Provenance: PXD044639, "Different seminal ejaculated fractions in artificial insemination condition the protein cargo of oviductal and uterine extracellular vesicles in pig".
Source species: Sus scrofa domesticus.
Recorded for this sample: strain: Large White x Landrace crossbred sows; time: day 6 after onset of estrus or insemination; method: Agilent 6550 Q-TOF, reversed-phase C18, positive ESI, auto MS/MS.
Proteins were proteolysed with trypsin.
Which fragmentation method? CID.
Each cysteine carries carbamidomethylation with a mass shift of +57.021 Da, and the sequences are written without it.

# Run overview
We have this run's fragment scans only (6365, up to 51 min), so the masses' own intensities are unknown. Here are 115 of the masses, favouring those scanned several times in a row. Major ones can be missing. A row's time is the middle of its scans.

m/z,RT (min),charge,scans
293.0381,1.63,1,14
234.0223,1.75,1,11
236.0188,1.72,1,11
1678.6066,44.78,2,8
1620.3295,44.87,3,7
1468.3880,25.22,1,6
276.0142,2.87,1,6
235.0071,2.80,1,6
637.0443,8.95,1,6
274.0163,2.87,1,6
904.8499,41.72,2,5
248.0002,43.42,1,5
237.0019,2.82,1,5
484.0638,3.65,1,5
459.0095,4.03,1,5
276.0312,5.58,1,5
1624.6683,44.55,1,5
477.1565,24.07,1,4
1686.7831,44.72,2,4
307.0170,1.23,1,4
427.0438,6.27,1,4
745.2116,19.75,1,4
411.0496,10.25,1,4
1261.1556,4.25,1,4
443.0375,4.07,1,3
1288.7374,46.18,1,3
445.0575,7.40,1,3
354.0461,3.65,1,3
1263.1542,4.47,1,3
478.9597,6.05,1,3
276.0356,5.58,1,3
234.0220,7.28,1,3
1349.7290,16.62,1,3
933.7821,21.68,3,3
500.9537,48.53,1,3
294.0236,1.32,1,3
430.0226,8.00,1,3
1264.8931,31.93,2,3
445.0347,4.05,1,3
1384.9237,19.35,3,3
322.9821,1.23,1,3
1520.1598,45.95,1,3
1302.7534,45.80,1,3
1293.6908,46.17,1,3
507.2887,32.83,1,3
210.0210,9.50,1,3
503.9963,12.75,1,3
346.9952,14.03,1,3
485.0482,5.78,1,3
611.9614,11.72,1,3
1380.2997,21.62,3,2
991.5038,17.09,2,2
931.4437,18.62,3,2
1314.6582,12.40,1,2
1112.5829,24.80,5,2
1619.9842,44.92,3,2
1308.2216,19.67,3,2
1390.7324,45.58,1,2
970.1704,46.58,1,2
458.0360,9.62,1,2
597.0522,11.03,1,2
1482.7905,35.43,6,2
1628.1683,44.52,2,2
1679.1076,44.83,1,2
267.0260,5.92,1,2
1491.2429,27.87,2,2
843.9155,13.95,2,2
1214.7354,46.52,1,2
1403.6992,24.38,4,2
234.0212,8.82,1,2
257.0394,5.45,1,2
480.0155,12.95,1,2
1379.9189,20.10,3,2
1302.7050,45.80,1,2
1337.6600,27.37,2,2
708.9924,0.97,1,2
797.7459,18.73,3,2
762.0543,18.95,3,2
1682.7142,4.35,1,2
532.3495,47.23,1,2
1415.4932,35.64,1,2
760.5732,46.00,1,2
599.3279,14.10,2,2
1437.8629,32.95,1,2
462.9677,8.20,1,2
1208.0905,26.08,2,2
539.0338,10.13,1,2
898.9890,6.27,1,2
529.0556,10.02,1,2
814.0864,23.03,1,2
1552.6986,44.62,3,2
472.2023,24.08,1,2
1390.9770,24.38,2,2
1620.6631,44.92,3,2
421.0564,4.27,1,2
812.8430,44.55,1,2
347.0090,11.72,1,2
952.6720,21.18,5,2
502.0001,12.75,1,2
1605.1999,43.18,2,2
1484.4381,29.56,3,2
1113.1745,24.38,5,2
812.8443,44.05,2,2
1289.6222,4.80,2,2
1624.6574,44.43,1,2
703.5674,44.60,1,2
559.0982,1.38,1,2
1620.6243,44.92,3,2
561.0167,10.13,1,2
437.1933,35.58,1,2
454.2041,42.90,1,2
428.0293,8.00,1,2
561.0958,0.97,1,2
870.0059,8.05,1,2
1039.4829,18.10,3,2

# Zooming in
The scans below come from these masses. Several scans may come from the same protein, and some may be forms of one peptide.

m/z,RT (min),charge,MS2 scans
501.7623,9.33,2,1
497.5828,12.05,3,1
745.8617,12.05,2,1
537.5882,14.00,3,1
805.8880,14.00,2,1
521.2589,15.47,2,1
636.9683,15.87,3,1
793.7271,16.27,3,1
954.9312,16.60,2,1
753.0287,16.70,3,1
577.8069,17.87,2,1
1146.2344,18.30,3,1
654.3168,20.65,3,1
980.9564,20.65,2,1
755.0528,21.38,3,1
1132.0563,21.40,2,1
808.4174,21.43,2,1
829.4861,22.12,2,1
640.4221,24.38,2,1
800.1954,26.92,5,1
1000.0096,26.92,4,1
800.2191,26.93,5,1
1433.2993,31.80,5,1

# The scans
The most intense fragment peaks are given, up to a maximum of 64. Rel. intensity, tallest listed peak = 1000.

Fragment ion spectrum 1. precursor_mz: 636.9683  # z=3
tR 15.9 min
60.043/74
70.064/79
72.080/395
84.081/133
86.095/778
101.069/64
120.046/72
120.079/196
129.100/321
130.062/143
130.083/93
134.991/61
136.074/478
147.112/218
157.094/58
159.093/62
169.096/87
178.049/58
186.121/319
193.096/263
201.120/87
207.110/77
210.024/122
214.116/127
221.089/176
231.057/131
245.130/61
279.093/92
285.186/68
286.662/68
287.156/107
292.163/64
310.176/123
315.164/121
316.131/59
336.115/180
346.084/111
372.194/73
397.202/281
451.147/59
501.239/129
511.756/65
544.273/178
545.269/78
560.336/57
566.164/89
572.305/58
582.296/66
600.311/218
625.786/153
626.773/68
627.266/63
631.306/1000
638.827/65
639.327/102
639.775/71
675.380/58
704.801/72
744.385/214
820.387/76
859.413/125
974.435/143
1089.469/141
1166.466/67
Top hit: GKEWVGYDDDISFSYK (very high)
Source protein: Oviduct-specific glycoprotein (OVGP1, Q28990)
Peak identities:
60.043/74 S immonium
70.064/79 none
72.080/395 V immonium
84.081/133 K-NH3 immonium
86.095/778 L/I immonium
101.069/64 none
120.046/72 none
120.079/196 F immonium
129.100/321 y1-H2O
130.062/143 none
130.083/93 y1-NH3
134.991/61 none
136.074/478 Y immonium
147.112/218 y1
157.094/58 none
159.093/62 W immonium
169.096/87 b2-NH3
178.049/58 none
186.121/319 b2
193.096/263 internal GY-CO
201.120/87 internal IS
207.110/77 none
210.024/122 none
214.116/127 none
221.089/176 internal GY
231.057/131 none
245.130/61 none
279.093/92 none
285.186/68 none
286.662/68 none
287.156/107 none
292.163/64 y2-H2O
310.176/123 y2
315.164/121 b3
316.131/59 none
336.115/180 internal GYD
346.084/111 internal DDD
372.194/73 none
397.202/281 y3
451.147/59 none
501.239/129 b4
511.756/65 none
544.273/178 y4
545.269/78 none
560.336/57 none
566.164/89 none
572.305/58 none
582.296/66 b5-H2O
600.311/218 b5
625.786/153 none
626.773/68 y10^2
627.266/63 none
631.306/1000 y5
638.827/65 none
639.327/102 b6-H2O
639.775/71 b11^2
675.380/58 none
704.801/72 y12^2
744.385/214 y6
820.387/76 b7
859.413/125 y7
974.435/143 y8
1089.469/141 y9
1166.466/67 none

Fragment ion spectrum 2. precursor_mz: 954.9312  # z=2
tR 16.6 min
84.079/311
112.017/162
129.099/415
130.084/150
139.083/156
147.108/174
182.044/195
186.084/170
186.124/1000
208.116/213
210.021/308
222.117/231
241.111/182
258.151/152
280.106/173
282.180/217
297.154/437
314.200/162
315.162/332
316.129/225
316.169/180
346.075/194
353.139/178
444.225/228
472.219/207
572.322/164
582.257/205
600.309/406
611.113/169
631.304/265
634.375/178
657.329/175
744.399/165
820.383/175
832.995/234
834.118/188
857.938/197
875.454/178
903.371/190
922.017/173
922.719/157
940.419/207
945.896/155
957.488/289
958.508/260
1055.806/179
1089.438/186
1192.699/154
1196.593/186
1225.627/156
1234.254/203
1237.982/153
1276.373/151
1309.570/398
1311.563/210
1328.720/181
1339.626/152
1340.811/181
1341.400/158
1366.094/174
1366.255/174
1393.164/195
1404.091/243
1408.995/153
The same neutral mass as scan 1, at another charge. Shared peaks include that scan's b2, b3, b5, b7, y5 and y6.
Top hit: GKEWVGYDDDISFSYK (high)
Source protein: Oviduct-specific glycoprotein (OVGP1, Q28990)
Peak identities:
84.079/311 K-NH3 immonium
112.017/162 none
129.099/415 none
130.084/150 y1-NH3
139.083/156 none
147.108/174 none
182.044/195 none
186.084/170 none
186.124/1000 b2
208.116/213 none
210.021/308 none
222.117/231 none
241.111/182 none
258.151/152 none
280.106/173 none
282.180/217 none
297.154/437 b3-H2O
314.200/162 none
315.162/332 b3
316.129/225 none
316.169/180 none
346.075/194 none
353.139/178 none
444.225/228 none
472.219/207 internal EWVG
572.322/164 none
582.257/205 none
600.309/406 b5
611.113/169 none
631.304/265 y5
634.375/178 none
657.329/175 b6
744.399/165 y6
820.383/175 b7
832.995/234 none
834.118/188 none
857.938/197 none
875.454/178 none
903.371/190 none
922.017/173 none
922.719/157 none
940.419/207 none
945.896/155 none
957.488/289 none
958.508/260 none
1055.806/179 none
1089.438/186 none
1192.699/154 none
1196.593/186 none
1225.627/156 none
1234.254/203 none
1237.982/153 none
1276.373/151 none
1309.570/398 y11
1311.563/210 none
1328.720/181 none
1339.626/152 none
1340.811/181 none
1341.400/158 none
1366.094/174 none
1366.255/174 none
1393.164/195 none
1404.091/243 none
1408.995/153 none

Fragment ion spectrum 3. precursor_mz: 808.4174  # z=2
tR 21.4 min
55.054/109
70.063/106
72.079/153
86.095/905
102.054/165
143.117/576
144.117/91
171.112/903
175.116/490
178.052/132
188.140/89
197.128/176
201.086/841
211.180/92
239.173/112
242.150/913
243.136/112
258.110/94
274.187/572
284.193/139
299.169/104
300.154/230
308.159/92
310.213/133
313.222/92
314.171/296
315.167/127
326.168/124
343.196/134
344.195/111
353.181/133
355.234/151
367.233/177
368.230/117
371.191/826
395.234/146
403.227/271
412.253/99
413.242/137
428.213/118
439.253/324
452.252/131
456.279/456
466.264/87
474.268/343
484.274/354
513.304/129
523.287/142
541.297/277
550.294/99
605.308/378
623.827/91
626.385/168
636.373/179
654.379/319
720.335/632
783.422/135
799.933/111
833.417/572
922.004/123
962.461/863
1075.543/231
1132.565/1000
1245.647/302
Top hit: GLAELGLELDMAEVR (very high)
Source protein: Calcyphosin (CAPS, A0A8D0JQJ6)
Peak identities:
55.054/109 none
70.063/106 none
72.079/153 V immonium
86.095/905 L/I immonium
102.054/165 E immonium
143.117/576 a2
144.117/91 none
171.112/903 b2
175.116/490 y1
178.052/132 none
188.140/89 none
197.128/176 none
201.086/841 internal AE
211.180/92 none
239.173/112 none
242.150/913 b3
243.136/112 none
258.110/94 none
274.187/572 y2
284.193/139 none
299.169/104 none
300.154/230 internal ELG
308.159/92 none
310.213/133 none
313.222/92 none
314.171/296 internal LAE
315.167/127 none
326.168/124 none
343.196/134 a4
344.195/111 none
353.181/133 b4-H2O
355.234/151 none
367.233/177 none
368.230/117 none
371.191/826 b4
395.234/146 none
403.227/271 y3
412.253/99 none
413.242/137 internal ELGL
428.213/118 none
439.253/324 none
452.252/131 none
456.279/456 a5
466.264/87 b5-H2O
474.268/343 y4
484.274/354 b5
513.304/129 a6
523.287/142 b6-H2O
541.297/277 b6
550.294/99 none
605.308/378 y5
623.827/91 none
626.385/168 a7
636.373/179 b7-H2O
654.379/319 b7
720.335/632 y6
783.422/135 b8
799.933/111 none
833.417/572 y7
922.004/123 none
962.461/863 y8
1075.543/231 y9
1132.565/1000 y10
1245.647/302 y11

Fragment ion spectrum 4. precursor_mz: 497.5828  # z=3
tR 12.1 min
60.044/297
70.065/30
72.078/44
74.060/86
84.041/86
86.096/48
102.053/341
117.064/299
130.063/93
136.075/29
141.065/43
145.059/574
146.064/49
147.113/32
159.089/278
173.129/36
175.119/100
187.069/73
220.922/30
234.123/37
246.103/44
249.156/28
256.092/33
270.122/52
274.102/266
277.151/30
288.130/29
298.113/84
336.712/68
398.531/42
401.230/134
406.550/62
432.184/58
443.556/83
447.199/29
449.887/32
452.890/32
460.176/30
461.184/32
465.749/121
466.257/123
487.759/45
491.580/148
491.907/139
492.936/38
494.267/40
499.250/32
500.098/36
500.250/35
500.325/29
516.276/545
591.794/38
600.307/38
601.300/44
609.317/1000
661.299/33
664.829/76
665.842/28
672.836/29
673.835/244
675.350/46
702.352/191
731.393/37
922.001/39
Top hit: SGEWTEEEVLRR (very high)
Source protein: Calcyphosin (CAPS, A0A8D0JQJ6)
Peak identities:
60.044/297 a1
70.065/30 none
72.078/44 V immonium
74.060/86 T immonium
84.041/86 none
86.096/48 L/I immonium
102.053/341 E immonium
117.064/299 a2
130.063/93 none
136.075/29 none
141.065/43 none
145.059/574 b2
146.064/49 b2 isotope
147.113/32 none
159.089/278 W immonium
173.129/36 none
175.119/100 y1
187.069/73 internal GE
220.922/30 none
234.123/37 none
246.103/44 a3
249.156/28 none
256.092/33 b3-H2O
270.122/52 none
274.102/266 b3
277.151/30 none
288.130/29 none
298.113/84 none
336.712/68 y5^2
398.531/42 none
401.230/134 y6^2
406.550/62 none
432.184/58 a4
443.556/83 none
447.199/29 none
449.887/32 none
452.890/32 none
460.176/30 b4
461.184/32 none
465.749/121 y7^2
466.257/123 none
487.759/45 none
491.580/148 p-H2O^3
491.907/139 p-NH3^3
492.936/38 none
494.267/40 none
499.250/32 none
500.098/36 none
500.250/35 none
500.325/29 none
516.276/545 y8^2
591.794/38 none
600.307/38 y9-H2O^2
601.300/44 none
609.317/1000 y9^2
661.299/33 none
664.829/76 y10-H2O^2
665.842/28 none
672.836/29 none
673.835/244 y10^2
675.350/46 none
702.352/191 y11^2
731.393/37 none
922.001/39 none

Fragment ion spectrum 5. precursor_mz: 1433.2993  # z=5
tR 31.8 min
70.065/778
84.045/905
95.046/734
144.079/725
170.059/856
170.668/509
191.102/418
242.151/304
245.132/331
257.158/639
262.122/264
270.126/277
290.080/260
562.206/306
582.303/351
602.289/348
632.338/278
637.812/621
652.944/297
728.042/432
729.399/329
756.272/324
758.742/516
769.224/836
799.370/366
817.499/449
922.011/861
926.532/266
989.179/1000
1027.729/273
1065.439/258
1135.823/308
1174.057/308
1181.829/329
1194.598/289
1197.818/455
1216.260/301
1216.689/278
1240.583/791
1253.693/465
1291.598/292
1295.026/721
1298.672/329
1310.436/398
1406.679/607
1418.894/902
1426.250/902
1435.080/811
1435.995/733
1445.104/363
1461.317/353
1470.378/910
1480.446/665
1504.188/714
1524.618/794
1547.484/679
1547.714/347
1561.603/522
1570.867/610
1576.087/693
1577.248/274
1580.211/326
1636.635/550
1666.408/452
Top hit: unidentified

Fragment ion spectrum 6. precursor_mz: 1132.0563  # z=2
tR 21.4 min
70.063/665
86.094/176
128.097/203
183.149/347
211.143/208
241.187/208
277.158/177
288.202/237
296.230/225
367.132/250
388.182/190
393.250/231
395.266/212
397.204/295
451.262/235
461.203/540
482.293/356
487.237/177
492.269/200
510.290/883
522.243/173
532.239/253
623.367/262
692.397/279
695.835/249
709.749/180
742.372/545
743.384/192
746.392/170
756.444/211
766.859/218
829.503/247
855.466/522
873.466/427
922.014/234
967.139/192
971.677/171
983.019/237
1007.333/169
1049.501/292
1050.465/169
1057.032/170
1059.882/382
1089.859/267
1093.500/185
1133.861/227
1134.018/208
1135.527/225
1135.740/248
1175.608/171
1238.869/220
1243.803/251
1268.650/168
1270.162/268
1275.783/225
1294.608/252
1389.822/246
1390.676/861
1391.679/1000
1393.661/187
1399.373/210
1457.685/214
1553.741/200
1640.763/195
Top hit: LDAPIISYPPFPGNESNYLR (high)
Source protein: Radial spoke head component 4A (RSPH4A, I3L7G2)
Peak identities:
70.063/665 P immonium
86.094/176 L/I immonium
128.097/203 none
183.149/347 none
211.143/208 none
241.187/208 none
277.158/177 none
288.202/237 y2
296.230/225 none
367.132/250 none
388.182/190 none
393.250/231 none
395.266/212 internal APII
397.204/295 b4
451.262/235 y3
461.203/540 none
482.293/356 a5
487.237/177 none
492.269/200 none
510.290/883 b5
522.243/173 none
532.239/253 none
623.367/262 b6
692.397/279 b7-H2O
695.835/249 y12^2
709.749/180 none
742.372/545 none
743.384/192 none
746.392/170 none
756.444/211 none
766.859/218 none
829.503/247 none
855.466/522 b8-H2O
873.466/427 b8
922.014/234 none
967.139/192 none
971.677/171 none
983.019/237 none
1007.333/169 none
1049.501/292 y9
1050.465/169 none
1057.032/170 none
1059.882/382 none
1089.859/267 none
1093.500/185 none
1133.861/227 none
1134.018/208 none
1135.527/225 none
1135.740/248 none
1175.608/171 none
1238.869/220 none
1243.803/251 none
1268.650/168 none
1270.162/268 none
1275.783/225 none
1294.608/252 none
1389.822/246 none
1390.676/861 y12
1391.679/1000 y12 isotope
1393.661/187 none
1399.373/210 none
1457.685/214 none
1553.741/200 y13
1640.763/195 y14

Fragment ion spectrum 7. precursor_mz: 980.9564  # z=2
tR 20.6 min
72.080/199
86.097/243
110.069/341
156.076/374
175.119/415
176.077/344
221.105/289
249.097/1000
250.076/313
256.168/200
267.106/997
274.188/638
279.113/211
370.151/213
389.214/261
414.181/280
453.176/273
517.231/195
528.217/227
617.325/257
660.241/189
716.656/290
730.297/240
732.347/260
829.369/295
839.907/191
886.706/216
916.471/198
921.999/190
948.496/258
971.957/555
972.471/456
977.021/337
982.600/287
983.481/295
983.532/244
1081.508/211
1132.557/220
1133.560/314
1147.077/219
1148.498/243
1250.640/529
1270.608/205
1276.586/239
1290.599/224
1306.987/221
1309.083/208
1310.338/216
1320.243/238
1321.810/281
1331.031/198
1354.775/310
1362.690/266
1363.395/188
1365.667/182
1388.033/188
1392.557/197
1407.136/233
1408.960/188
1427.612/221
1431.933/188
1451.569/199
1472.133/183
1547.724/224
Top hit: EHFGGAMVWTLDLDDVR (very high)
Source protein: Oviduct-specific glycoprotein (OVGP1, Q28990)
Peak identities:
72.080/199 V immonium
86.097/243 L/I immonium
110.069/341 H immonium
156.076/374 none
175.119/415 y1
176.077/344 none
221.105/289 none
249.097/1000 b2-H2O
250.076/313 none
256.168/200 none
267.106/997 b2
274.188/638 y2
279.113/211 none
370.151/213 none
389.214/261 y3
414.181/280 b3
453.176/273 none
517.231/195 none
528.217/227 b5
617.325/257 y5
660.241/189 none
716.656/290 none
730.297/240 b7
732.347/260 y6
829.369/295 b8
839.907/191 none
886.706/216 none
916.471/198 none
921.999/190 none
948.496/258 none
971.957/555 p-H2O^2
972.471/456 none
977.021/337 none
982.600/287 none
983.481/295 none
983.532/244 none
1081.508/211 none
1132.557/220 y9
1133.560/314 none
1147.077/219 none
1148.498/243 none
1250.640/529 none
1270.608/205 none
1276.586/239 none
1290.599/224 none
1306.987/221 none
1309.083/208 none
1310.338/216 none
1320.243/238 none
1321.810/281 none
1331.031/198 none
1354.775/310 none
1362.690/266 y11
1363.395/188 none
1365.667/182 none
1388.033/188 none
1392.557/197 none
1407.136/233 none
1408.960/188 none
1427.612/221 none
1431.933/188 none
1451.569/199 none
1472.133/183 none
1547.724/224 y14

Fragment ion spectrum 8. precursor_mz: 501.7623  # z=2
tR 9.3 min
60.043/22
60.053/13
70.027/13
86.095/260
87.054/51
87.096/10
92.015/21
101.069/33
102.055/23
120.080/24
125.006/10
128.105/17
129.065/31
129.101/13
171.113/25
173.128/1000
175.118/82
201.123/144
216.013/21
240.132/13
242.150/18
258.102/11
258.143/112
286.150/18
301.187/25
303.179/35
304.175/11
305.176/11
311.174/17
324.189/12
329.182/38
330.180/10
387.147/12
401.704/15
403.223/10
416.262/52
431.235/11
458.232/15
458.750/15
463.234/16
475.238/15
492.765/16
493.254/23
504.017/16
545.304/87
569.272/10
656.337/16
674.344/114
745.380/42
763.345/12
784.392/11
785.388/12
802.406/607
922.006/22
Top hit: SLGAEELQR (very high)
Source protein: Calcyphosin (CAPS, A0A8D0JQJ6)
Peak identities:
60.043/22 a1
60.053/13 none
70.027/13 none
86.095/260 L/I immonium
87.054/51 none
87.096/10 none
92.015/21 none
101.069/33 none
102.055/23 E immonium
120.080/24 none
125.006/10 none
128.105/17 none
129.065/31 internal GA
129.101/13 none
171.113/25 internal LG
173.128/1000 a2
175.118/82 y1
201.123/144 b2
216.013/21 none
240.132/13 b3-H2O
242.150/18 internal LQ
258.102/11 none
258.143/112 b3
286.150/18 y2-NH3
301.187/25 a4
303.179/35 y2
304.175/11 none
305.176/11 none
311.174/17 b4-H2O
324.189/12 none
329.182/38 b4
330.180/10 none
387.147/12 internal GAEE
401.704/15 y7^2
403.223/10 none
416.262/52 y3
431.235/11 none
458.232/15 b5
458.750/15 none
463.234/16 none
475.238/15 none
492.765/16 p-H2O^2
493.254/23 p-NH3^2
504.017/16 none
545.304/87 y4
569.272/10 none
656.337/16 y5-H2O
674.344/114 y5
745.380/42 y6
763.345/12 none
784.392/11 y7-H2O
785.388/12 y7-NH3
802.406/607 y7
922.006/22 none

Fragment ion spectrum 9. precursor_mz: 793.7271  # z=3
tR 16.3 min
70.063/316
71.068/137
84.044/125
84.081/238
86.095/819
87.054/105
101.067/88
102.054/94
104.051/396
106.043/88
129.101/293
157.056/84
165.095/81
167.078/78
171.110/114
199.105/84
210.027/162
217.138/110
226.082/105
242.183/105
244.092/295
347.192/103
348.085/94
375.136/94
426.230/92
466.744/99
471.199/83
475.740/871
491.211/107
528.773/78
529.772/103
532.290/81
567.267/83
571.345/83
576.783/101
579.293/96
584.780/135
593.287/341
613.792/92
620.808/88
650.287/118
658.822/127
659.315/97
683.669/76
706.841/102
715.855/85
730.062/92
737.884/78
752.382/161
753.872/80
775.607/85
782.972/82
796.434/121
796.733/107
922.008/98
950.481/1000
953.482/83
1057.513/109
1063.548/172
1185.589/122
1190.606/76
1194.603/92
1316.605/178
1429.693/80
Top hit: KLDTLQNENEMLPTYEIAEK (high)
Source protein: Radial spoke head component 4A (RSPH4A, I3L7G2)
Peak identities:
70.063/316 P immonium
71.068/137 none
84.044/125 E-H2O immonium
84.081/238 K-NH3 immonium
86.095/819 L/I immonium
87.054/105 N immonium
101.067/88 none
102.054/94 E immonium
104.051/396 M immonium
106.043/88 none
129.101/293 y1-H2O
157.056/84 none
165.095/81 y3-H2O^2
167.078/78 none
171.110/114 none
199.105/84 none
210.027/162 none
217.138/110 none
226.082/105 internal NE-H2O
242.183/105 b2
244.092/295 internal NE
347.192/103 y3
348.085/94 none
375.136/94 internal NEM
426.230/92 none
466.744/99 y8-H2O^2
471.199/83 none
475.740/871 y8^2
491.211/107 internal PTYE
528.773/78 b9^2
529.772/103 none
532.290/81 y9^2
567.267/83 none
571.345/83 b5
576.783/101 none
579.293/96 none
584.780/135 b10-NH3^2
593.287/341 b10^2
613.792/92 none
620.808/88 none
650.287/118 b11-NH3^2
658.822/127 b11^2
659.315/97 none
683.669/76 none
706.841/102 b12-NH3^2
715.855/85 none
730.062/92 none
737.884/78 none
752.382/161 y6
753.872/80 none
775.607/85 none
782.972/82 none
796.434/121 b7-NH3
796.733/107 none
922.008/98 none
950.481/1000 y8
953.482/83 none
1057.513/109 none
1063.548/172 y9
1185.589/122 b10
1190.606/76 none
1194.603/92 y10
1316.605/178 b11
1429.693/80 b12

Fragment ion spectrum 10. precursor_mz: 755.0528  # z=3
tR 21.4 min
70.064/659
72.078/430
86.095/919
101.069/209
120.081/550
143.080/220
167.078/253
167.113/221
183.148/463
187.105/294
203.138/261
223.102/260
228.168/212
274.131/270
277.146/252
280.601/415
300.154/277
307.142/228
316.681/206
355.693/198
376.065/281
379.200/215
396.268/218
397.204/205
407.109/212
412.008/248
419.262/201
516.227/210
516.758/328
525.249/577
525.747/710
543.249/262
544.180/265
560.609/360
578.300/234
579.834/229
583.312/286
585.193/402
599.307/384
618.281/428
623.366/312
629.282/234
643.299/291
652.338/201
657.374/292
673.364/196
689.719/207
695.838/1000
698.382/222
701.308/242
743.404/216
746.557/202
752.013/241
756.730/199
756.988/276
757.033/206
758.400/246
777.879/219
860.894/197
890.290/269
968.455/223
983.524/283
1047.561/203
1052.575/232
The same neutral mass as scan 6, in a different charge state and at about the same time. The peaks in common include scan 6's b4, b6 and y12^2.
Top hit: LDAPIISYPPFPGNESNYLR (high)
Source protein: Radial spoke head component 4A (RSPH4A, I3L7G2)
Peak identities:
70.064/659 P immonium
72.078/430 none
86.095/919 L/I immonium
101.069/209 none
120.081/550 F immonium
143.080/220 none
167.078/253 none
167.113/221 none
183.148/463 none
187.105/294 none
203.138/261 none
223.102/260 none
228.168/212 none
274.131/270 none
277.146/252 none
280.601/415 none
300.154/277 b3
307.142/228 none
316.681/206 none
355.693/198 none
376.065/281 none
379.200/215 b4-H2O
396.268/218 none
397.204/205 b4
407.109/212 none
412.008/248 none
419.262/201 none
516.227/210 none
516.758/328 none
525.249/577 y9^2
525.747/710 y9^2 isotope
543.249/262 none
544.180/265 none
560.609/360 none
578.300/234 none
579.834/229 none
583.312/286 none
585.193/402 none
599.307/384 none
618.281/428 none
623.366/312 b6
629.282/234 none
643.299/291 none
652.338/201 y5
657.374/292 none
673.364/196 none
689.719/207 none
695.838/1000 y12^2
698.382/222 none
701.308/242 none
743.404/216 none
746.557/202 none
752.013/241 none
756.730/199 none
756.988/276 none
757.033/206 none
758.400/246 none
777.879/219 none
860.894/197 none
890.290/269 none
968.455/223 none
983.524/283 none
1047.561/203 none
1052.575/232 none

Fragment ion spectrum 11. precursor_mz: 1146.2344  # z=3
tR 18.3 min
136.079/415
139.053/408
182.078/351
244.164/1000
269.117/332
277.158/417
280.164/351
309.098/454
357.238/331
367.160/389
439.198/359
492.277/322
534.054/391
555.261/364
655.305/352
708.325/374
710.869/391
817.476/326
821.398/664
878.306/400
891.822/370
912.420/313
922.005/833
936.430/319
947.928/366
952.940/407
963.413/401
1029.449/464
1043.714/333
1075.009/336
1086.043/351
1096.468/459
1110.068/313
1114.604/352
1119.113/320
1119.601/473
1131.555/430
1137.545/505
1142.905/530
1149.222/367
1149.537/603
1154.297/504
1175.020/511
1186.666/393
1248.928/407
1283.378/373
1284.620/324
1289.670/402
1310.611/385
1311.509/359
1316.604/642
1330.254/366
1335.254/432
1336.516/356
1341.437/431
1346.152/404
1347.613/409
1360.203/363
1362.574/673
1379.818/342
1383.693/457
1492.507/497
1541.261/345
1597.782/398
Top hit: ATANSQVMGSANSTLRAEDIYAAQSLQEATLPK (low)
Source protein: G protein-coupled receptor class C group 5 member C (GPRC5C, A0A287BM30), if the peptide is right
Peak identities:
136.079/415 none
139.053/408 none
182.078/351 none
244.164/1000 y2
269.117/332 none
277.158/417 none
280.164/351 none
309.098/454 none
357.238/331 none
367.160/389 none
439.198/359 none
492.277/322 none
534.054/391 none
555.261/364 b6-H2O
655.305/352 b7-NH3
708.325/374 none
710.869/391 none
817.476/326 none
821.398/664 none
878.306/400 none
891.822/370 none
912.420/313 none
922.005/833 none
936.430/319 none
947.928/366 none
952.940/407 b19^2
963.413/401 none
1029.449/464 none
1043.714/333 none
1075.009/336 none
1086.043/351 none
1096.468/459 none
1110.068/313 none
1114.604/352 y10
1119.113/320 none
1119.601/473 none
1131.555/430 none
1137.545/505 none
1142.905/530 none
1149.222/367 none
1149.537/603 none
1154.297/504 none
1175.020/511 none
1186.666/393 none
1248.928/407 none
1283.378/373 none
1284.620/324 none
1289.670/402 none
1310.611/385 none
1311.509/359 none
1316.604/642 none
1330.254/366 none
1335.254/432 none
1336.516/356 none
1341.437/431 none
1346.152/404 none
1347.613/409 none
1360.203/363 none
1362.574/673 none
1379.818/342 none
1383.693/457 none
1492.507/497 none
1541.261/345 none
1597.782/398 none

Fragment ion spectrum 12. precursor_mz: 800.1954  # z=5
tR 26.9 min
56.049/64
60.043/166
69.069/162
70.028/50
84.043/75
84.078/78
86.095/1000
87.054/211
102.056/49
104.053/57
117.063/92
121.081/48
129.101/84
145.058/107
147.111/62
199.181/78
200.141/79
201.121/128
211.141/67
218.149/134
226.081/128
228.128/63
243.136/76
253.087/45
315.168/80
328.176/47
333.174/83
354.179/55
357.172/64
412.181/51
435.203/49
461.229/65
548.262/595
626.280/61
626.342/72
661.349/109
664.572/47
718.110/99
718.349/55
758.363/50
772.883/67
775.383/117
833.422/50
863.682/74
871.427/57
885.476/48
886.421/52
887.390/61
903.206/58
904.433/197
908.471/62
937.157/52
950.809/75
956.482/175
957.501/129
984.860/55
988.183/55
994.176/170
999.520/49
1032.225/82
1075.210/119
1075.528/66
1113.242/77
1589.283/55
Top hit: SGLNLYDHLSAMLTNVLDKRPENAVDIIENISQDAK (high)
Source protein: Radial spoke head component 4A (RSPH4A, I3L7G2)
Peak identities:
56.049/64 none
60.043/166 a1
69.069/162 none
70.028/50 none
84.043/75 E-H2O immonium
84.078/78 none
86.095/1000 L/I immonium
87.054/211 N immonium
102.056/49 none
104.053/57 M immonium
117.063/92 a2
121.081/48 none
129.101/84 y1-H2O
145.058/107 b2
147.111/62 y1
199.181/78 none
200.141/79 none
201.121/128 y2-NH3
211.141/67 none
218.149/134 y2
226.081/128 none
228.128/63 none
243.136/76 none
253.087/45 none
315.168/80 y3-H2O
328.176/47 none
333.174/83 y3
354.179/55 b4-H2O
357.172/64 internal IEN
412.181/51 internal PENA
435.203/49 none
461.229/65 y4
548.262/595 y5
626.280/61 none
626.342/72 none
661.349/109 y6
664.572/47 none
718.110/99 none
718.349/55 none
758.363/50 y7-NH3
772.883/67 none
775.383/117 y7
833.422/50 none
863.682/74 none
871.427/57 none
885.476/48 none
886.421/52 y8-H2O
887.390/61 y8-NH3
903.206/58 none
904.433/197 y8
908.471/62 none
937.157/52 none
950.809/75 none
956.482/175 y17^2
957.501/129 none
984.860/55 none
988.183/55 none
994.176/170 b27^3
999.520/49 y9-H2O
1032.225/82 none
1075.210/119 none
1075.528/66 none
1113.242/77 none
1589.283/55 none

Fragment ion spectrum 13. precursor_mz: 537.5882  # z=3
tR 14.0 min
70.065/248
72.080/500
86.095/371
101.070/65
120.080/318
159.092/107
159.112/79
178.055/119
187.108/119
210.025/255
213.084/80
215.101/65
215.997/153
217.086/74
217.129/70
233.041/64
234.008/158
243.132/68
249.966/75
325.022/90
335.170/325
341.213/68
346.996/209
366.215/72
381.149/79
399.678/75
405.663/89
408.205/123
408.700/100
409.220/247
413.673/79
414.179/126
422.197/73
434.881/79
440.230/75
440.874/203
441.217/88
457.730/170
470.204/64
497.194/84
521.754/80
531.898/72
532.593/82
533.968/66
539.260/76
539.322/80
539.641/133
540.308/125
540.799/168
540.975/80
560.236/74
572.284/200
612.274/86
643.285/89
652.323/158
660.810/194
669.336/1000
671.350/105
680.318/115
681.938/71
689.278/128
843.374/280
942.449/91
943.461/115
Top hit: WIDHQYVPYAYR (high)
Source protein: Oviduct-specific glycoprotein (OVGP1, Q28990)
Peak identities:
70.065/248 P immonium
72.080/500 V immonium
86.095/371 L/I immonium
101.070/65 Q immonium
120.080/318 none
159.092/107 W immonium
159.112/79 none
178.055/119 none
187.108/119 none
210.025/255 none
213.084/80 none
215.101/65 none
215.997/153 none
217.086/74 none
217.129/70 none
233.041/64 none
234.008/158 none
243.132/68 none
249.966/75 none
325.022/90 none
335.170/325 y5^2
341.213/68 none
346.996/209 none
366.215/72 none
381.149/79 internal DHQ
399.678/75 none
405.663/89 none
408.205/123 none
408.700/100 none
409.220/247 y3
413.673/79 none
414.179/126 none
422.197/73 b6^2
434.881/79 none
440.230/75 none
440.874/203 none
441.217/88 none
457.730/170 y7-NH3^2
470.204/64 none
497.194/84 none
521.754/80 y8-NH3^2
531.898/72 none
532.593/82 none
533.968/66 none
539.260/76 none
539.322/80 none
539.641/133 none
540.308/125 none
540.799/168 none
540.975/80 none
560.236/74 none
572.284/200 y4
612.274/86 none
643.285/89 none
652.323/158 a5
660.810/194 none
669.336/1000 y5
671.350/105 none
680.318/115 b5
681.938/71 none
689.278/128 none
843.374/280 b6
942.449/91 b7
943.461/115 none

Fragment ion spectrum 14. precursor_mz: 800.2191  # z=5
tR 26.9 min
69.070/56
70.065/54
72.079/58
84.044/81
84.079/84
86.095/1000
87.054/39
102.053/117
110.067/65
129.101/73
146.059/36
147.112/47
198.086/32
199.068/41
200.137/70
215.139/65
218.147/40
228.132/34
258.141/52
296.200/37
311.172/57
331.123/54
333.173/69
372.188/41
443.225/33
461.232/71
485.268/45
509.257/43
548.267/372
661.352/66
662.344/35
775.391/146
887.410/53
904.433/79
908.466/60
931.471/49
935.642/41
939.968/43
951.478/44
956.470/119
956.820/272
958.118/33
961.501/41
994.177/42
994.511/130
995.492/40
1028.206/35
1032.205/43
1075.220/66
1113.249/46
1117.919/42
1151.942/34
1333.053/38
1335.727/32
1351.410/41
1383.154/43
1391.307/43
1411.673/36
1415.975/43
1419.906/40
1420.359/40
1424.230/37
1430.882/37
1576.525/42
Same precursor as scan 12 and at about the same time. Shared peaks include that scan's y1, y2, y3, y4, y5, y6, y7 and y8.
Top hit: SGLNLYDHLSAMLTNVLDKRPENAVDIIENISQDAK (high)
Source protein: Radial spoke head component 4A (RSPH4A, I3L7G2)
Peak identities:
69.070/56 none
70.065/54 P immonium
72.079/58 V immonium
84.044/81 E-H2O immonium
84.079/84 K-NH3 immonium
86.095/1000 L/I immonium
87.054/39 N immonium
102.053/117 E immonium
110.067/65 none
129.101/73 y1-H2O
146.059/36 none
147.112/47 y1
198.086/32 none
199.068/41 none
200.137/70 y2-H2O
215.139/65 internal LT
218.147/40 y2
228.132/34 internal LN
258.141/52 b3
296.200/37 none
311.172/57 none
331.123/54 internal SQD
333.173/69 y3
372.188/41 b4
443.225/33 y4-H2O
461.232/71 y4
485.268/45 b5
509.257/43 y9^2
548.267/372 y5
661.352/66 y6
662.344/35 none
775.391/146 y7
887.410/53 y8-NH3
904.433/79 y8
908.466/60 none
931.471/49 none
935.642/41 none
939.968/43 none
951.478/44 none
956.470/119 b26^3
956.820/272 none
958.118/33 none
961.501/41 none
994.177/42 b27^3
994.511/130 b27^3 isotope
995.492/40 b9-H2O
1028.206/35 none
1032.205/43 none
1075.220/66 none
1113.249/46 none
1117.919/42 none
1151.942/34 none
1333.053/38 none
1335.727/32 none
1351.410/41 none
1383.154/43 none
1391.307/43 none
1411.673/36 none
1415.975/43 none
1419.906/40 none
1420.359/40 none
1424.230/37 none
1430.882/37 none
1576.525/42 none

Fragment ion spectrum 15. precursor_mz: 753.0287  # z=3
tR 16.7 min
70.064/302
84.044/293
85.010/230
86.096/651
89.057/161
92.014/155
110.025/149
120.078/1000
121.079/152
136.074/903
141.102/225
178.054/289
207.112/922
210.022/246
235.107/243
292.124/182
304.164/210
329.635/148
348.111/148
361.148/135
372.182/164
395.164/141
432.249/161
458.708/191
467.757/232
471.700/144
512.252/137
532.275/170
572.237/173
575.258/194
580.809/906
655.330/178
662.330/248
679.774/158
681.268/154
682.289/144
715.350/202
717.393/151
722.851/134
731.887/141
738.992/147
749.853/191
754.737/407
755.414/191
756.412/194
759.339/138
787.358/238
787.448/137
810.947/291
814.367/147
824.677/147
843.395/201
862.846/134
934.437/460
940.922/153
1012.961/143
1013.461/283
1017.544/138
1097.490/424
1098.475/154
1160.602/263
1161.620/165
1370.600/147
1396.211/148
Top hit: DARDESIFYPEFNQLKER (high)
Source protein: Oviduct-specific glycoprotein (OVGP1, Q28990)
Peak identities:
70.064/302 P immonium
84.044/293 E-H2O immonium
85.010/230 none
86.096/651 L/I immonium
89.057/161 none
92.014/155 none
110.025/149 none
120.078/1000 F immonium
121.079/152 none
136.074/903 Y immonium
141.102/225 none
178.054/289 none
207.112/922 none
210.022/246 none
235.107/243 none
292.124/182 none
304.164/210 y2
329.635/148 none
348.111/148 none
361.148/135 none
372.182/164 none
395.164/141 none
432.249/161 y3
458.708/191 b8-H2O^2
467.757/232 y7^2
471.700/144 none
512.252/137 none
532.275/170 y8^2
572.237/173 none
575.258/194 none
580.809/906 y9^2
655.330/178 none
662.330/248 y10^2
679.774/158 none
681.268/154 none
682.289/144 none
715.350/202 none
717.393/151 none
722.851/134 none
731.887/141 none
738.992/147 none
749.853/191 none
754.737/407 none
755.414/191 none
756.412/194 none
759.339/138 none
787.358/238 b7
787.448/137 y6
810.947/291 none
814.367/147 none
824.677/147 none
843.395/201 none
862.846/134 none
934.437/460 b8
940.922/153 none
1012.961/143 none
1013.461/283 none
1017.544/138 none
1097.490/424 b9
1098.475/154 none
1160.602/263 y9
1161.620/165 none
1370.600/147 none
1396.211/148 none

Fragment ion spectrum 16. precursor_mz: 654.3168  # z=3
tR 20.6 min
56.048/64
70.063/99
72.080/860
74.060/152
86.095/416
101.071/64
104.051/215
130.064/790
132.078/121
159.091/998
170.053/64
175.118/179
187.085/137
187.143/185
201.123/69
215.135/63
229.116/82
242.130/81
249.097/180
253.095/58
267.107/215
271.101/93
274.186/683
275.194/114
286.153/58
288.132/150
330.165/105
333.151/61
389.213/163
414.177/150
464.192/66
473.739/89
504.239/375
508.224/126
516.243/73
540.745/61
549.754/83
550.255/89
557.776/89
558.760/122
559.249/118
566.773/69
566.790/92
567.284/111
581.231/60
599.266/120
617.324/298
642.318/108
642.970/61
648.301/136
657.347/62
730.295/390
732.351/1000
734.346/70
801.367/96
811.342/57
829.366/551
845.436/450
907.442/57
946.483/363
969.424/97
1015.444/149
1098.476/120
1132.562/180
The same neutral mass as scan 7, at another charge and at about the same time. Recurring here: that scan's b7, b8, y1, y2, y3, y5, y6 and y9.
Top hit: EHFGGAMVWTLDLDDVR (very high)
Source protein: Oviduct-specific glycoprotein (OVGP1, Q28990)
Peak identities:
56.048/64 none
70.063/99 none
72.080/860 V immonium
74.060/152 T immonium
86.095/416 L/I immonium
101.071/64 none
104.051/215 M immonium
130.064/790 none
132.078/121 none
159.091/998 W immonium
170.053/64 none
175.118/179 y1
187.085/137 none
187.143/185 none
201.123/69 none
215.135/63 none
229.116/82 none
242.130/81 none
249.097/180 b2-H2O
253.095/58 none
267.107/215 b2
271.101/93 none
274.186/683 y2
275.194/114 none
286.153/58 internal VW
288.132/150 internal WT
330.165/105 internal TLD
333.151/61 none
389.213/163 y3
414.177/150 b3
464.192/66 none
473.739/89 y8^2
504.239/375 y4
508.224/126 b9^2
516.243/73 internal WTLD
540.745/61 none
549.754/83 none
550.255/89 none
557.776/89 y9-H2O^2
558.760/122 none
559.249/118 none
566.773/69 none
566.790/92 y9^2
567.284/111 none
581.231/60 none
599.266/120 none
617.324/298 y5
642.318/108 none
642.970/61 none
648.301/136 p-H2O^3
657.347/62 none
730.295/390 b7
732.351/1000 y6
734.346/70 none
801.367/96 a8
811.342/57 none
829.366/551 b8
845.436/450 y7
907.442/57 y16-H2O^2
946.483/363 y8
969.424/97 none
1015.444/149 b9
1098.476/120 b10-H2O
1132.562/180 y9

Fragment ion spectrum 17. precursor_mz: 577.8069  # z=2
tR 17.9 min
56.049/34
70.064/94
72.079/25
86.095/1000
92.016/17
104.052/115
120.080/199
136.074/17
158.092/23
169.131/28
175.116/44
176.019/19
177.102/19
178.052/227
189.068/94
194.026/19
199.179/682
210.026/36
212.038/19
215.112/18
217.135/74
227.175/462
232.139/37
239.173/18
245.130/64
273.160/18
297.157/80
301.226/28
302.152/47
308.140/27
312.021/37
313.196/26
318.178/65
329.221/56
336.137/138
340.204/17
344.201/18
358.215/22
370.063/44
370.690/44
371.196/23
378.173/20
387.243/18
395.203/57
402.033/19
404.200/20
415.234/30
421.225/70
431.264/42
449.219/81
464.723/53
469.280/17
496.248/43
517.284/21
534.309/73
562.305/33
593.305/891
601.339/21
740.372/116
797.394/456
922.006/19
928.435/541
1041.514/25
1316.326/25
Top hit: LLMGFPTYGR (very high)
Source protein: Oviduct-specific glycoprotein (OVGP1, Q28990)
Peak identities:
56.049/34 none
70.064/94 P immonium
72.079/25 none
86.095/1000 L/I immonium
92.016/17 none
104.052/115 M immonium
120.080/199 F immonium
136.074/17 Y immonium
158.092/23 y1-NH3
169.131/28 none
175.116/44 y1
176.019/19 none
177.102/19 none
178.052/227 none
189.068/94 internal MG
194.026/19 none
199.179/682 a2
210.026/36 none
212.038/19 none
215.112/18 y2-NH3
217.135/74 internal LM-CO
227.175/462 b2
232.139/37 y2
239.173/18 none
245.130/64 internal LM
273.160/18 none
297.157/80 y5^2
301.226/28 none
302.152/47 internal LMG
308.140/27 none
312.021/37 none
313.196/26 none
318.178/65 none
329.221/56 none
336.137/138 internal MGF
340.204/17 b3-H2O
344.201/18 none
358.215/22 b3
370.063/44 none
370.690/44 y6^2
371.196/23 none
378.173/20 y3-NH3
387.243/18 a4
395.203/57 y3
402.033/19 none
404.200/20 none
415.234/30 b4
421.225/70 none
431.264/42 none
449.219/81 internal LMGF
464.723/53 y8^2
469.280/17 none
496.248/43 y4
517.284/21 none
534.309/73 a5
562.305/33 b5
593.305/891 y5
601.339/21 none
740.372/116 y6
797.394/456 y7
922.006/19 none
928.435/541 y8
1041.514/25 y9
1316.326/25 none

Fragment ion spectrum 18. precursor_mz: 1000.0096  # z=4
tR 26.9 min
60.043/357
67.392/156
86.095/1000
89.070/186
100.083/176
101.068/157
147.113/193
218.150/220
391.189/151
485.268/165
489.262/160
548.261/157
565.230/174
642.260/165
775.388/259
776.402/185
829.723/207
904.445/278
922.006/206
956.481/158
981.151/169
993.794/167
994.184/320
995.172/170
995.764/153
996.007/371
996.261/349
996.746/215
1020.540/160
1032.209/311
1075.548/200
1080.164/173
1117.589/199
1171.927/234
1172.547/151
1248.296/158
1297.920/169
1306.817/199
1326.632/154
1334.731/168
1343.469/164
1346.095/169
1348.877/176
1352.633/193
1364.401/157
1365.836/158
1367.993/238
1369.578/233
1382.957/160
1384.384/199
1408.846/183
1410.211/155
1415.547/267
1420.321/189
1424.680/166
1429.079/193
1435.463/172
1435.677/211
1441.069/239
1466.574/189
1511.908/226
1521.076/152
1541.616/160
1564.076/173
The same neutral mass as scan 14, in a different charge state and at about the same time. Shared peaks include that scan's b5, b27^3, y1, y2, y5, y7 and y8.
Top hit: SGLNLYDHLSAMLTNVLDKRPENAVDIIENISQDAK (high)
Source protein: Radial spoke head component 4A (RSPH4A, I3L7G2)
Peak identities:
60.043/357 a1
67.392/156 none
86.095/1000 L/I immonium
89.070/186 none
100.083/176 none
101.068/157 none
147.113/193 y1
218.150/220 y2
391.189/151 none
485.268/165 b5
489.262/160 none
548.261/157 y5
565.230/174 none
642.260/165 none
775.388/259 y7
776.402/185 none
829.723/207 none
904.445/278 y8
922.006/206 none
956.481/158 y17^2
981.151/169 none
993.794/167 none
994.184/320 b27^3
995.172/170 none
995.764/153 p-NH3^4
996.007/371 p-NH3^4 isotope
996.261/349 p-NH3^4 2nd isotope
996.746/215 none
1020.540/160 y18^2
1032.209/311 none
1075.548/200 none
1080.164/173 none
1117.589/199 none
1171.927/234 none
1172.547/151 none
1248.296/158 none
1297.920/169 none
1306.817/199 none
1326.632/154 none
1334.731/168 none
1343.469/164 none
1346.095/169 none
1348.877/176 none
1352.633/193 none
1364.401/157 none
1365.836/158 none
1367.993/238 none
1369.578/233 none
1382.957/160 none
1384.384/199 none
1408.846/183 none
1410.211/155 none
1415.547/267 none
1420.321/189 none
1424.680/166 none
1429.079/193 none
1435.463/172 none
1435.677/211 none
1441.069/239 none
1466.574/189 none
1511.908/226 none
1521.076/152 none
1541.616/160 none
1564.076/173 none

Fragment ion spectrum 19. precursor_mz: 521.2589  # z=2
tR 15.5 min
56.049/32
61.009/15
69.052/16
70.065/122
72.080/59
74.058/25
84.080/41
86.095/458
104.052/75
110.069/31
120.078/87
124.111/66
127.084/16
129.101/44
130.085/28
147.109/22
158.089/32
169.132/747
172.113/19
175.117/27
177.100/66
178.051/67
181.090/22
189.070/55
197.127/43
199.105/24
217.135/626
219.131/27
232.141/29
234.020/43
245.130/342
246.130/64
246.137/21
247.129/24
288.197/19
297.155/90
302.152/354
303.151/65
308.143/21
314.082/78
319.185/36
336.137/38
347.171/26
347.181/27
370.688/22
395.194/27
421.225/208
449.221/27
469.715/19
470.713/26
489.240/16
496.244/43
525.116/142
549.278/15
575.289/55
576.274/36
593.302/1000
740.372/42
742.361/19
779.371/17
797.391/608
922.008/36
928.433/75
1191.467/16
Compared with scan 17, this peptide measures about 113.10 Da lighter. Recurring here: scan 17's y2, y4, y5, y5^2, y6, y6^2, y7 and y8.
Top hit: LMGFPTYGR (very high)
Source protein: Oviduct-specific glycoprotein (OVGP1, Q28990)
Peak identities:
56.049/32 none
61.009/15 none
69.052/16 none
70.065/122 P immonium
72.080/59 none
74.058/25 none
84.080/41 none
86.095/458 L/I immonium
104.052/75 M immonium
110.069/31 none
120.078/87 F immonium
124.111/66 none
127.084/16 none
129.101/44 none
130.085/28 none
147.109/22 none
158.089/32 none
169.132/747 none
172.113/19 none
175.117/27 y1
177.100/66 none
178.051/67 none
181.090/22 none
189.070/55 internal MG
197.127/43 none
199.105/24 internal PT
217.135/626 a2
219.131/27 none
232.141/29 y2
234.020/43 none
245.130/342 b2
246.130/64 none
246.137/21 b2 isotope
247.129/24 none
288.197/19 none
297.155/90 y5^2
302.152/354 b3
303.151/65 none
308.143/21 none
314.082/78 none
319.185/36 none
336.137/38 internal MGF
347.171/26 none
347.181/27 none
370.688/22 y6^2
395.194/27 none
421.225/208 a4
449.221/27 b4
469.715/19 none
470.713/26 none
489.240/16 none
496.244/43 y4
525.116/142 none
549.278/15 none
575.289/55 y5-H2O
576.274/36 y5-NH3
593.302/1000 y5
740.372/42 y6
742.361/19 none
779.371/17 none
797.391/608 y7
922.008/36 none
928.433/75 y8
1191.467/16 none

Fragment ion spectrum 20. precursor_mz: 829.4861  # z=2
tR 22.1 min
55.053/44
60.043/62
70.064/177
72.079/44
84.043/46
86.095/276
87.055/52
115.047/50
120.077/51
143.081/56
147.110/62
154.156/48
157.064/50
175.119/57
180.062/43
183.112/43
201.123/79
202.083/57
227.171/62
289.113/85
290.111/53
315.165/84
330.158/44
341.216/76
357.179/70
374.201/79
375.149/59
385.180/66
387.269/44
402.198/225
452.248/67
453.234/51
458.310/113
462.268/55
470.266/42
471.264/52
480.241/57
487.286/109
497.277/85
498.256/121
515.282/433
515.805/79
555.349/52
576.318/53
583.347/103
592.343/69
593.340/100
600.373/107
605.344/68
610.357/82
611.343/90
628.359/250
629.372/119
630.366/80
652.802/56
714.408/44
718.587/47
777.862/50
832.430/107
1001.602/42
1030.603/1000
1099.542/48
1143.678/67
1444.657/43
Top hit: LSSNLIPQYAIAVLR (very high)
Source protein: Radial spoke head component 4A (RSPH4A, I3L7G2)
Peak identities:
55.053/44 none
60.043/62 S immonium
70.064/177 P immonium
72.079/44 V immonium
84.043/46 Q-NH3 immonium
86.095/276 L/I immonium
87.055/52 N immonium
115.047/50 none
120.077/51 none
143.081/56 none
147.110/62 none
154.156/48 none
157.064/50 none
175.119/57 y1
180.062/43 none
183.112/43 b2-H2O
201.123/79 b2
202.083/57 internal SN
227.171/62 none
289.113/85 internal SSN
290.111/53 none
315.165/84 internal SNL
330.158/44 none
341.216/76 internal NLI
357.179/70 none
374.201/79 a4
375.149/59 none
385.180/66 none
387.269/44 y3
402.198/225 b4
452.248/67 none
453.234/51 none
458.310/113 y4
462.268/55 none
470.266/42 none
471.264/52 none
480.241/57 none
487.286/109 a5
497.277/85 none
498.256/121 b5-NH3
515.282/433 b5
515.805/79 y9^2
555.349/52 none
576.318/53 none
583.347/103 none
592.343/69 none
593.340/100 none
600.373/107 a6
605.344/68 none
610.357/82 b6-H2O
611.343/90 b6-NH3
628.359/250 b6
629.372/119 none
630.366/80 none
652.802/56 none
714.408/44 none
718.587/47 none
777.862/50 none
832.430/107 none
1001.602/42 none
1030.603/1000 y9
1099.542/48 none
1143.678/67 y10
1444.657/43 none

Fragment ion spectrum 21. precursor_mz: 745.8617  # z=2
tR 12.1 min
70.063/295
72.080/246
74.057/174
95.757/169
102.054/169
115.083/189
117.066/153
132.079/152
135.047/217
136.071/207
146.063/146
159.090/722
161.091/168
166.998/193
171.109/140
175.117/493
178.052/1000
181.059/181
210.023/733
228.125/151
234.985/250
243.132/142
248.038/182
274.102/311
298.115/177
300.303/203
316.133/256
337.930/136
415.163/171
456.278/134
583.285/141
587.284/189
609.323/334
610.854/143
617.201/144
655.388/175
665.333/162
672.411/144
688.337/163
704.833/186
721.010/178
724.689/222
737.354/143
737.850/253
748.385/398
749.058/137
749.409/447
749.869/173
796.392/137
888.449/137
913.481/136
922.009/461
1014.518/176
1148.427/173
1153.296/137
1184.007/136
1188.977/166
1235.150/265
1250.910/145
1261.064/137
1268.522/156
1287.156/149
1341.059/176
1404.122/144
The same neutral mass as scan 4, at another charge and at about the same time. The peaks in common include that scan's b3, y1 and y9^2.
Top hit: SGEWTEEEVLRR (high)
Source protein: Calcyphosin (CAPS, A0A8D0JQJ6)
Peak identities:
70.063/295 none
72.080/246 V immonium
74.057/174 none
95.757/169 none
102.054/169 E immonium
115.083/189 none
117.066/153 a2
132.079/152 none
135.047/217 none
136.071/207 none
146.063/146 none
159.090/722 W immonium
161.091/168 none
166.998/193 none
171.109/140 none
175.117/493 y1
178.052/1000 none
181.059/181 none
210.023/733 none
228.125/151 none
234.985/250 none
243.132/142 none
248.038/182 none
274.102/311 b3
298.115/177 none
300.303/203 none
316.133/256 none
337.930/136 none
415.163/171 none
456.278/134 none
583.285/141 none
587.284/189 none
609.323/334 y9^2
610.854/143 none
617.201/144 none
655.388/175 y5-NH3
665.333/162 y10-NH3^2
672.411/144 y5
688.337/163 none
704.833/186 none
721.010/178 none
724.689/222 none
737.354/143 p-NH3^2
737.850/253 p-NH3^2 isotope
748.385/398 none
749.058/137 none
749.409/447 none
749.869/173 none
796.392/137 none
888.449/137 none
913.481/136 y7-NH3
922.009/461 none
1014.518/176 y8-NH3
1148.427/173 none
1153.296/137 none
1184.007/136 none
1188.977/166 none
1235.150/265 none
1250.910/145 none
1261.064/137 none
1268.522/156 none
1287.156/149 none
1341.059/176 none
1404.122/144 none

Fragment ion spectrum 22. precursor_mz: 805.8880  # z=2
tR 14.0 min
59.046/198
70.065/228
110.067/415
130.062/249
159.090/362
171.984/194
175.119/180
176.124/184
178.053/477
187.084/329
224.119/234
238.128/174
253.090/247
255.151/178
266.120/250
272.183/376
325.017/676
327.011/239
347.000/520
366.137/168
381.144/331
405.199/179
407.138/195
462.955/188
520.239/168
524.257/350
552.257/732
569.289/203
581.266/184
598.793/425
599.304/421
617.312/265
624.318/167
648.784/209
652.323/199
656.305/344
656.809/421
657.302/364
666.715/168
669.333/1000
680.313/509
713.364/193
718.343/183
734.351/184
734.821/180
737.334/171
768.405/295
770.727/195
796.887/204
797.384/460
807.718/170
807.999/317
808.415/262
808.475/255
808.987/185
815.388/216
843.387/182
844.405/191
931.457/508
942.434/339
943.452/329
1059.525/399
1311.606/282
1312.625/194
The same neutral mass as scan 13, in a different charge state and at about the same time. The peaks in common include that scan's b5, b6, b7 and y5.
Top hit: WIDHQYVPYAYR (very high)
Source protein: Oviduct-specific glycoprotein (OVGP1, Q28990)
Peak identities:
59.046/198 none
70.065/228 P immonium
110.067/415 none
130.062/249 none
159.090/362 W immonium
171.984/194 none
175.119/180 y1
176.124/184 none
178.053/477 none
187.084/329 none
224.119/234 none
238.128/174 none
253.090/247 none
255.151/178 none
266.120/250 none
272.183/376 none
325.017/676 none
327.011/239 none
347.000/520 none
366.137/168 none
381.144/331 none
405.199/179 none
407.138/195 none
462.955/188 none
520.239/168 none
524.257/350 a4
552.257/732 b4
569.289/203 none
581.266/184 none
598.793/425 y9^2
599.304/421 none
617.312/265 none
624.318/167 none
648.784/209 none
652.323/199 a5
656.305/344 y10^2
656.809/421 y10^2 isotope
657.302/364 none
666.715/168 none
669.333/1000 y5
680.313/509 b5
713.364/193 none
718.343/183 none
734.351/184 none
734.821/180 none
737.334/171 none
768.405/295 y6
770.727/195 none
796.887/204 p-H2O^2
797.384/460 p-NH3^2
807.718/170 none
807.999/317 none
808.415/262 none
808.475/255 none
808.987/185 none
815.388/216 none
843.387/182 b6
844.405/191 none
931.457/508 y7
942.434/339 b7
943.452/329 none
1059.525/399 y8
1311.606/282 y10
1312.625/194 none

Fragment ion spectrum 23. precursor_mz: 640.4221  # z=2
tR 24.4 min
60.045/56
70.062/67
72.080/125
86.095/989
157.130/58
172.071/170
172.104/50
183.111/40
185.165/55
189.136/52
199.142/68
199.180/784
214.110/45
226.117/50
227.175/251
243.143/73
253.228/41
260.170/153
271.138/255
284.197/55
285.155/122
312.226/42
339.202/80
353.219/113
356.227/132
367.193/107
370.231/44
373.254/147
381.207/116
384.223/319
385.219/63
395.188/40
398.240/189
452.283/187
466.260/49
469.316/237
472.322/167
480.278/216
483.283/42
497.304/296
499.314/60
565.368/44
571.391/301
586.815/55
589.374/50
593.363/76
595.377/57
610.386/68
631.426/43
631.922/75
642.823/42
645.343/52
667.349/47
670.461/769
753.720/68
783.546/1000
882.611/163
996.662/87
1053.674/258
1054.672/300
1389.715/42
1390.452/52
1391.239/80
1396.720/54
Top hit: LLGNVIVVILAR (very high)
Source protein: a variant or close relative of Hemoglobin subunit beta (HBB, P02067)
Peak identities:
60.045/56 none
70.062/67 none
72.080/125 V immonium
86.095/989 L/I immonium
157.130/58 none
172.071/170 internal GN
172.104/50 none
183.111/40 none
185.165/55 none
189.136/52 none
199.142/68 internal VV
199.180/784 a2
214.110/45 none
226.117/50 none
227.175/251 b2
243.143/73 none
253.228/41 none
260.170/153 none
271.138/255 internal GNV
284.197/55 b3
285.155/122 internal LGN
312.226/42 internal VIV
339.202/80 none
353.219/113 none
356.227/132 none
367.193/107 none
370.231/44 none
373.254/147 none
381.207/116 b4-NH3
384.223/319 internal LGNV
385.219/63 none
395.188/40 none
398.240/189 b4
452.283/187 none
466.260/49 none
469.316/237 none
472.322/167 y4
480.278/216 b5-NH3
483.283/42 none
497.304/296 b5
499.314/60 none
565.368/44 none
571.391/301 y5
586.815/55 none
589.374/50 none
593.363/76 b6-NH3
595.377/57 none
610.386/68 b6
631.426/43 p-H2O^2
631.922/75 p-NH3^2
642.823/42 none
645.343/52 none
667.349/47 none
670.461/769 y6
753.720/68 none
783.546/1000 y7
882.611/163 y8
996.662/87 y9
1053.674/258 y10
1054.672/300 y10 isotope
1389.715/42 none
1390.452/52 none
1391.239/80 none
1396.720/54 none

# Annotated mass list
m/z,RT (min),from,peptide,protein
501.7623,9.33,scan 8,SLGAEELQR,CAPS
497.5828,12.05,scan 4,SGEWTEEEVLRR,CAPS
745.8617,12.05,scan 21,SGEWTEEEVLRR,CAPS
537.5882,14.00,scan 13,WIDHQYVPYAYR,OVGP1
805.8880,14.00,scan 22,WIDHQYVPYAYR,OVGP1
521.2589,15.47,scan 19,LMGFPTYGR,OVGP1
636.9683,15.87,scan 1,GKEWVGYDDDISFSYK,OVGP1
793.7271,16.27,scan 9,KLDTLQNENEMLPTYEIAEK,RSPH4A
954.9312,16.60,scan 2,GKEWVGYDDDISFSYK,OVGP1
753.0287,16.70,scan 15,DARDESIFYPEFNQLKER,OVGP1
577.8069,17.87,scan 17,LLMGFPTYGR,OVGP1
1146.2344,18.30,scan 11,ATANSQVMGSANSTLRAEDIYAAQSLQEATLPK (uncertain),"GPRC5C, if the peptide is right"
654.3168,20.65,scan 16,EHFGGAMVWTLDLDDVR,OVGP1
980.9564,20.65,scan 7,EHFGGAMVWTLDLDDVR,OVGP1
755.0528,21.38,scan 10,LDAPIISYPPFPGNESNYLR,RSPH4A
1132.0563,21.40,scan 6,LDAPIISYPPFPGNESNYLR,RSPH4A
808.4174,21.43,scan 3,GLAELGLELDMAEVR,CAPS
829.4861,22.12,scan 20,LSSNLIPQYAIAVLR,RSPH4A
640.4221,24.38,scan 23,LLGNVIVVILAR,a variant or close relative of HBB
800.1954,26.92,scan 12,SGLNLYDHLSAMLTNVLDKRPENAVDIIENISQDAK,RSPH4A
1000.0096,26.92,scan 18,SGLNLYDHLSAMLTNVLDKRPENAVDIIENISQDAK,RSPH4A
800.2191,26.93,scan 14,SGLNLYDHLSAMLTNVLDKRPENAVDIIENISQDAK,RSPH4A
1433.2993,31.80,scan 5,not assigned,-

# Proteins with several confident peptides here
- Scans 1, 2, 7, 13, 15, 16, 17, 19 and 22: 6 peptides of Oviduct-specific glycoprotein (OVGP1, Q28990). These scans cover residues 70-87, 256-265, 313-340 and 347-363 of its 527 residues.
- Scans 3, 4, 8 and 21: 3 peptides of Calcyphosin (CAPS, A0A8D0JQJ6). These scans cover residues 40-63 and 132-143 of its 220 residues.
- Scans 6, 9, 10, 12, 14, 18 and 20: 4 peptides of Radial spoke head component 4A (RSPH4A, I3L7G2). These scans cover residues 237-272, 279-298, 478-497 and 626-640 of its 733 residues.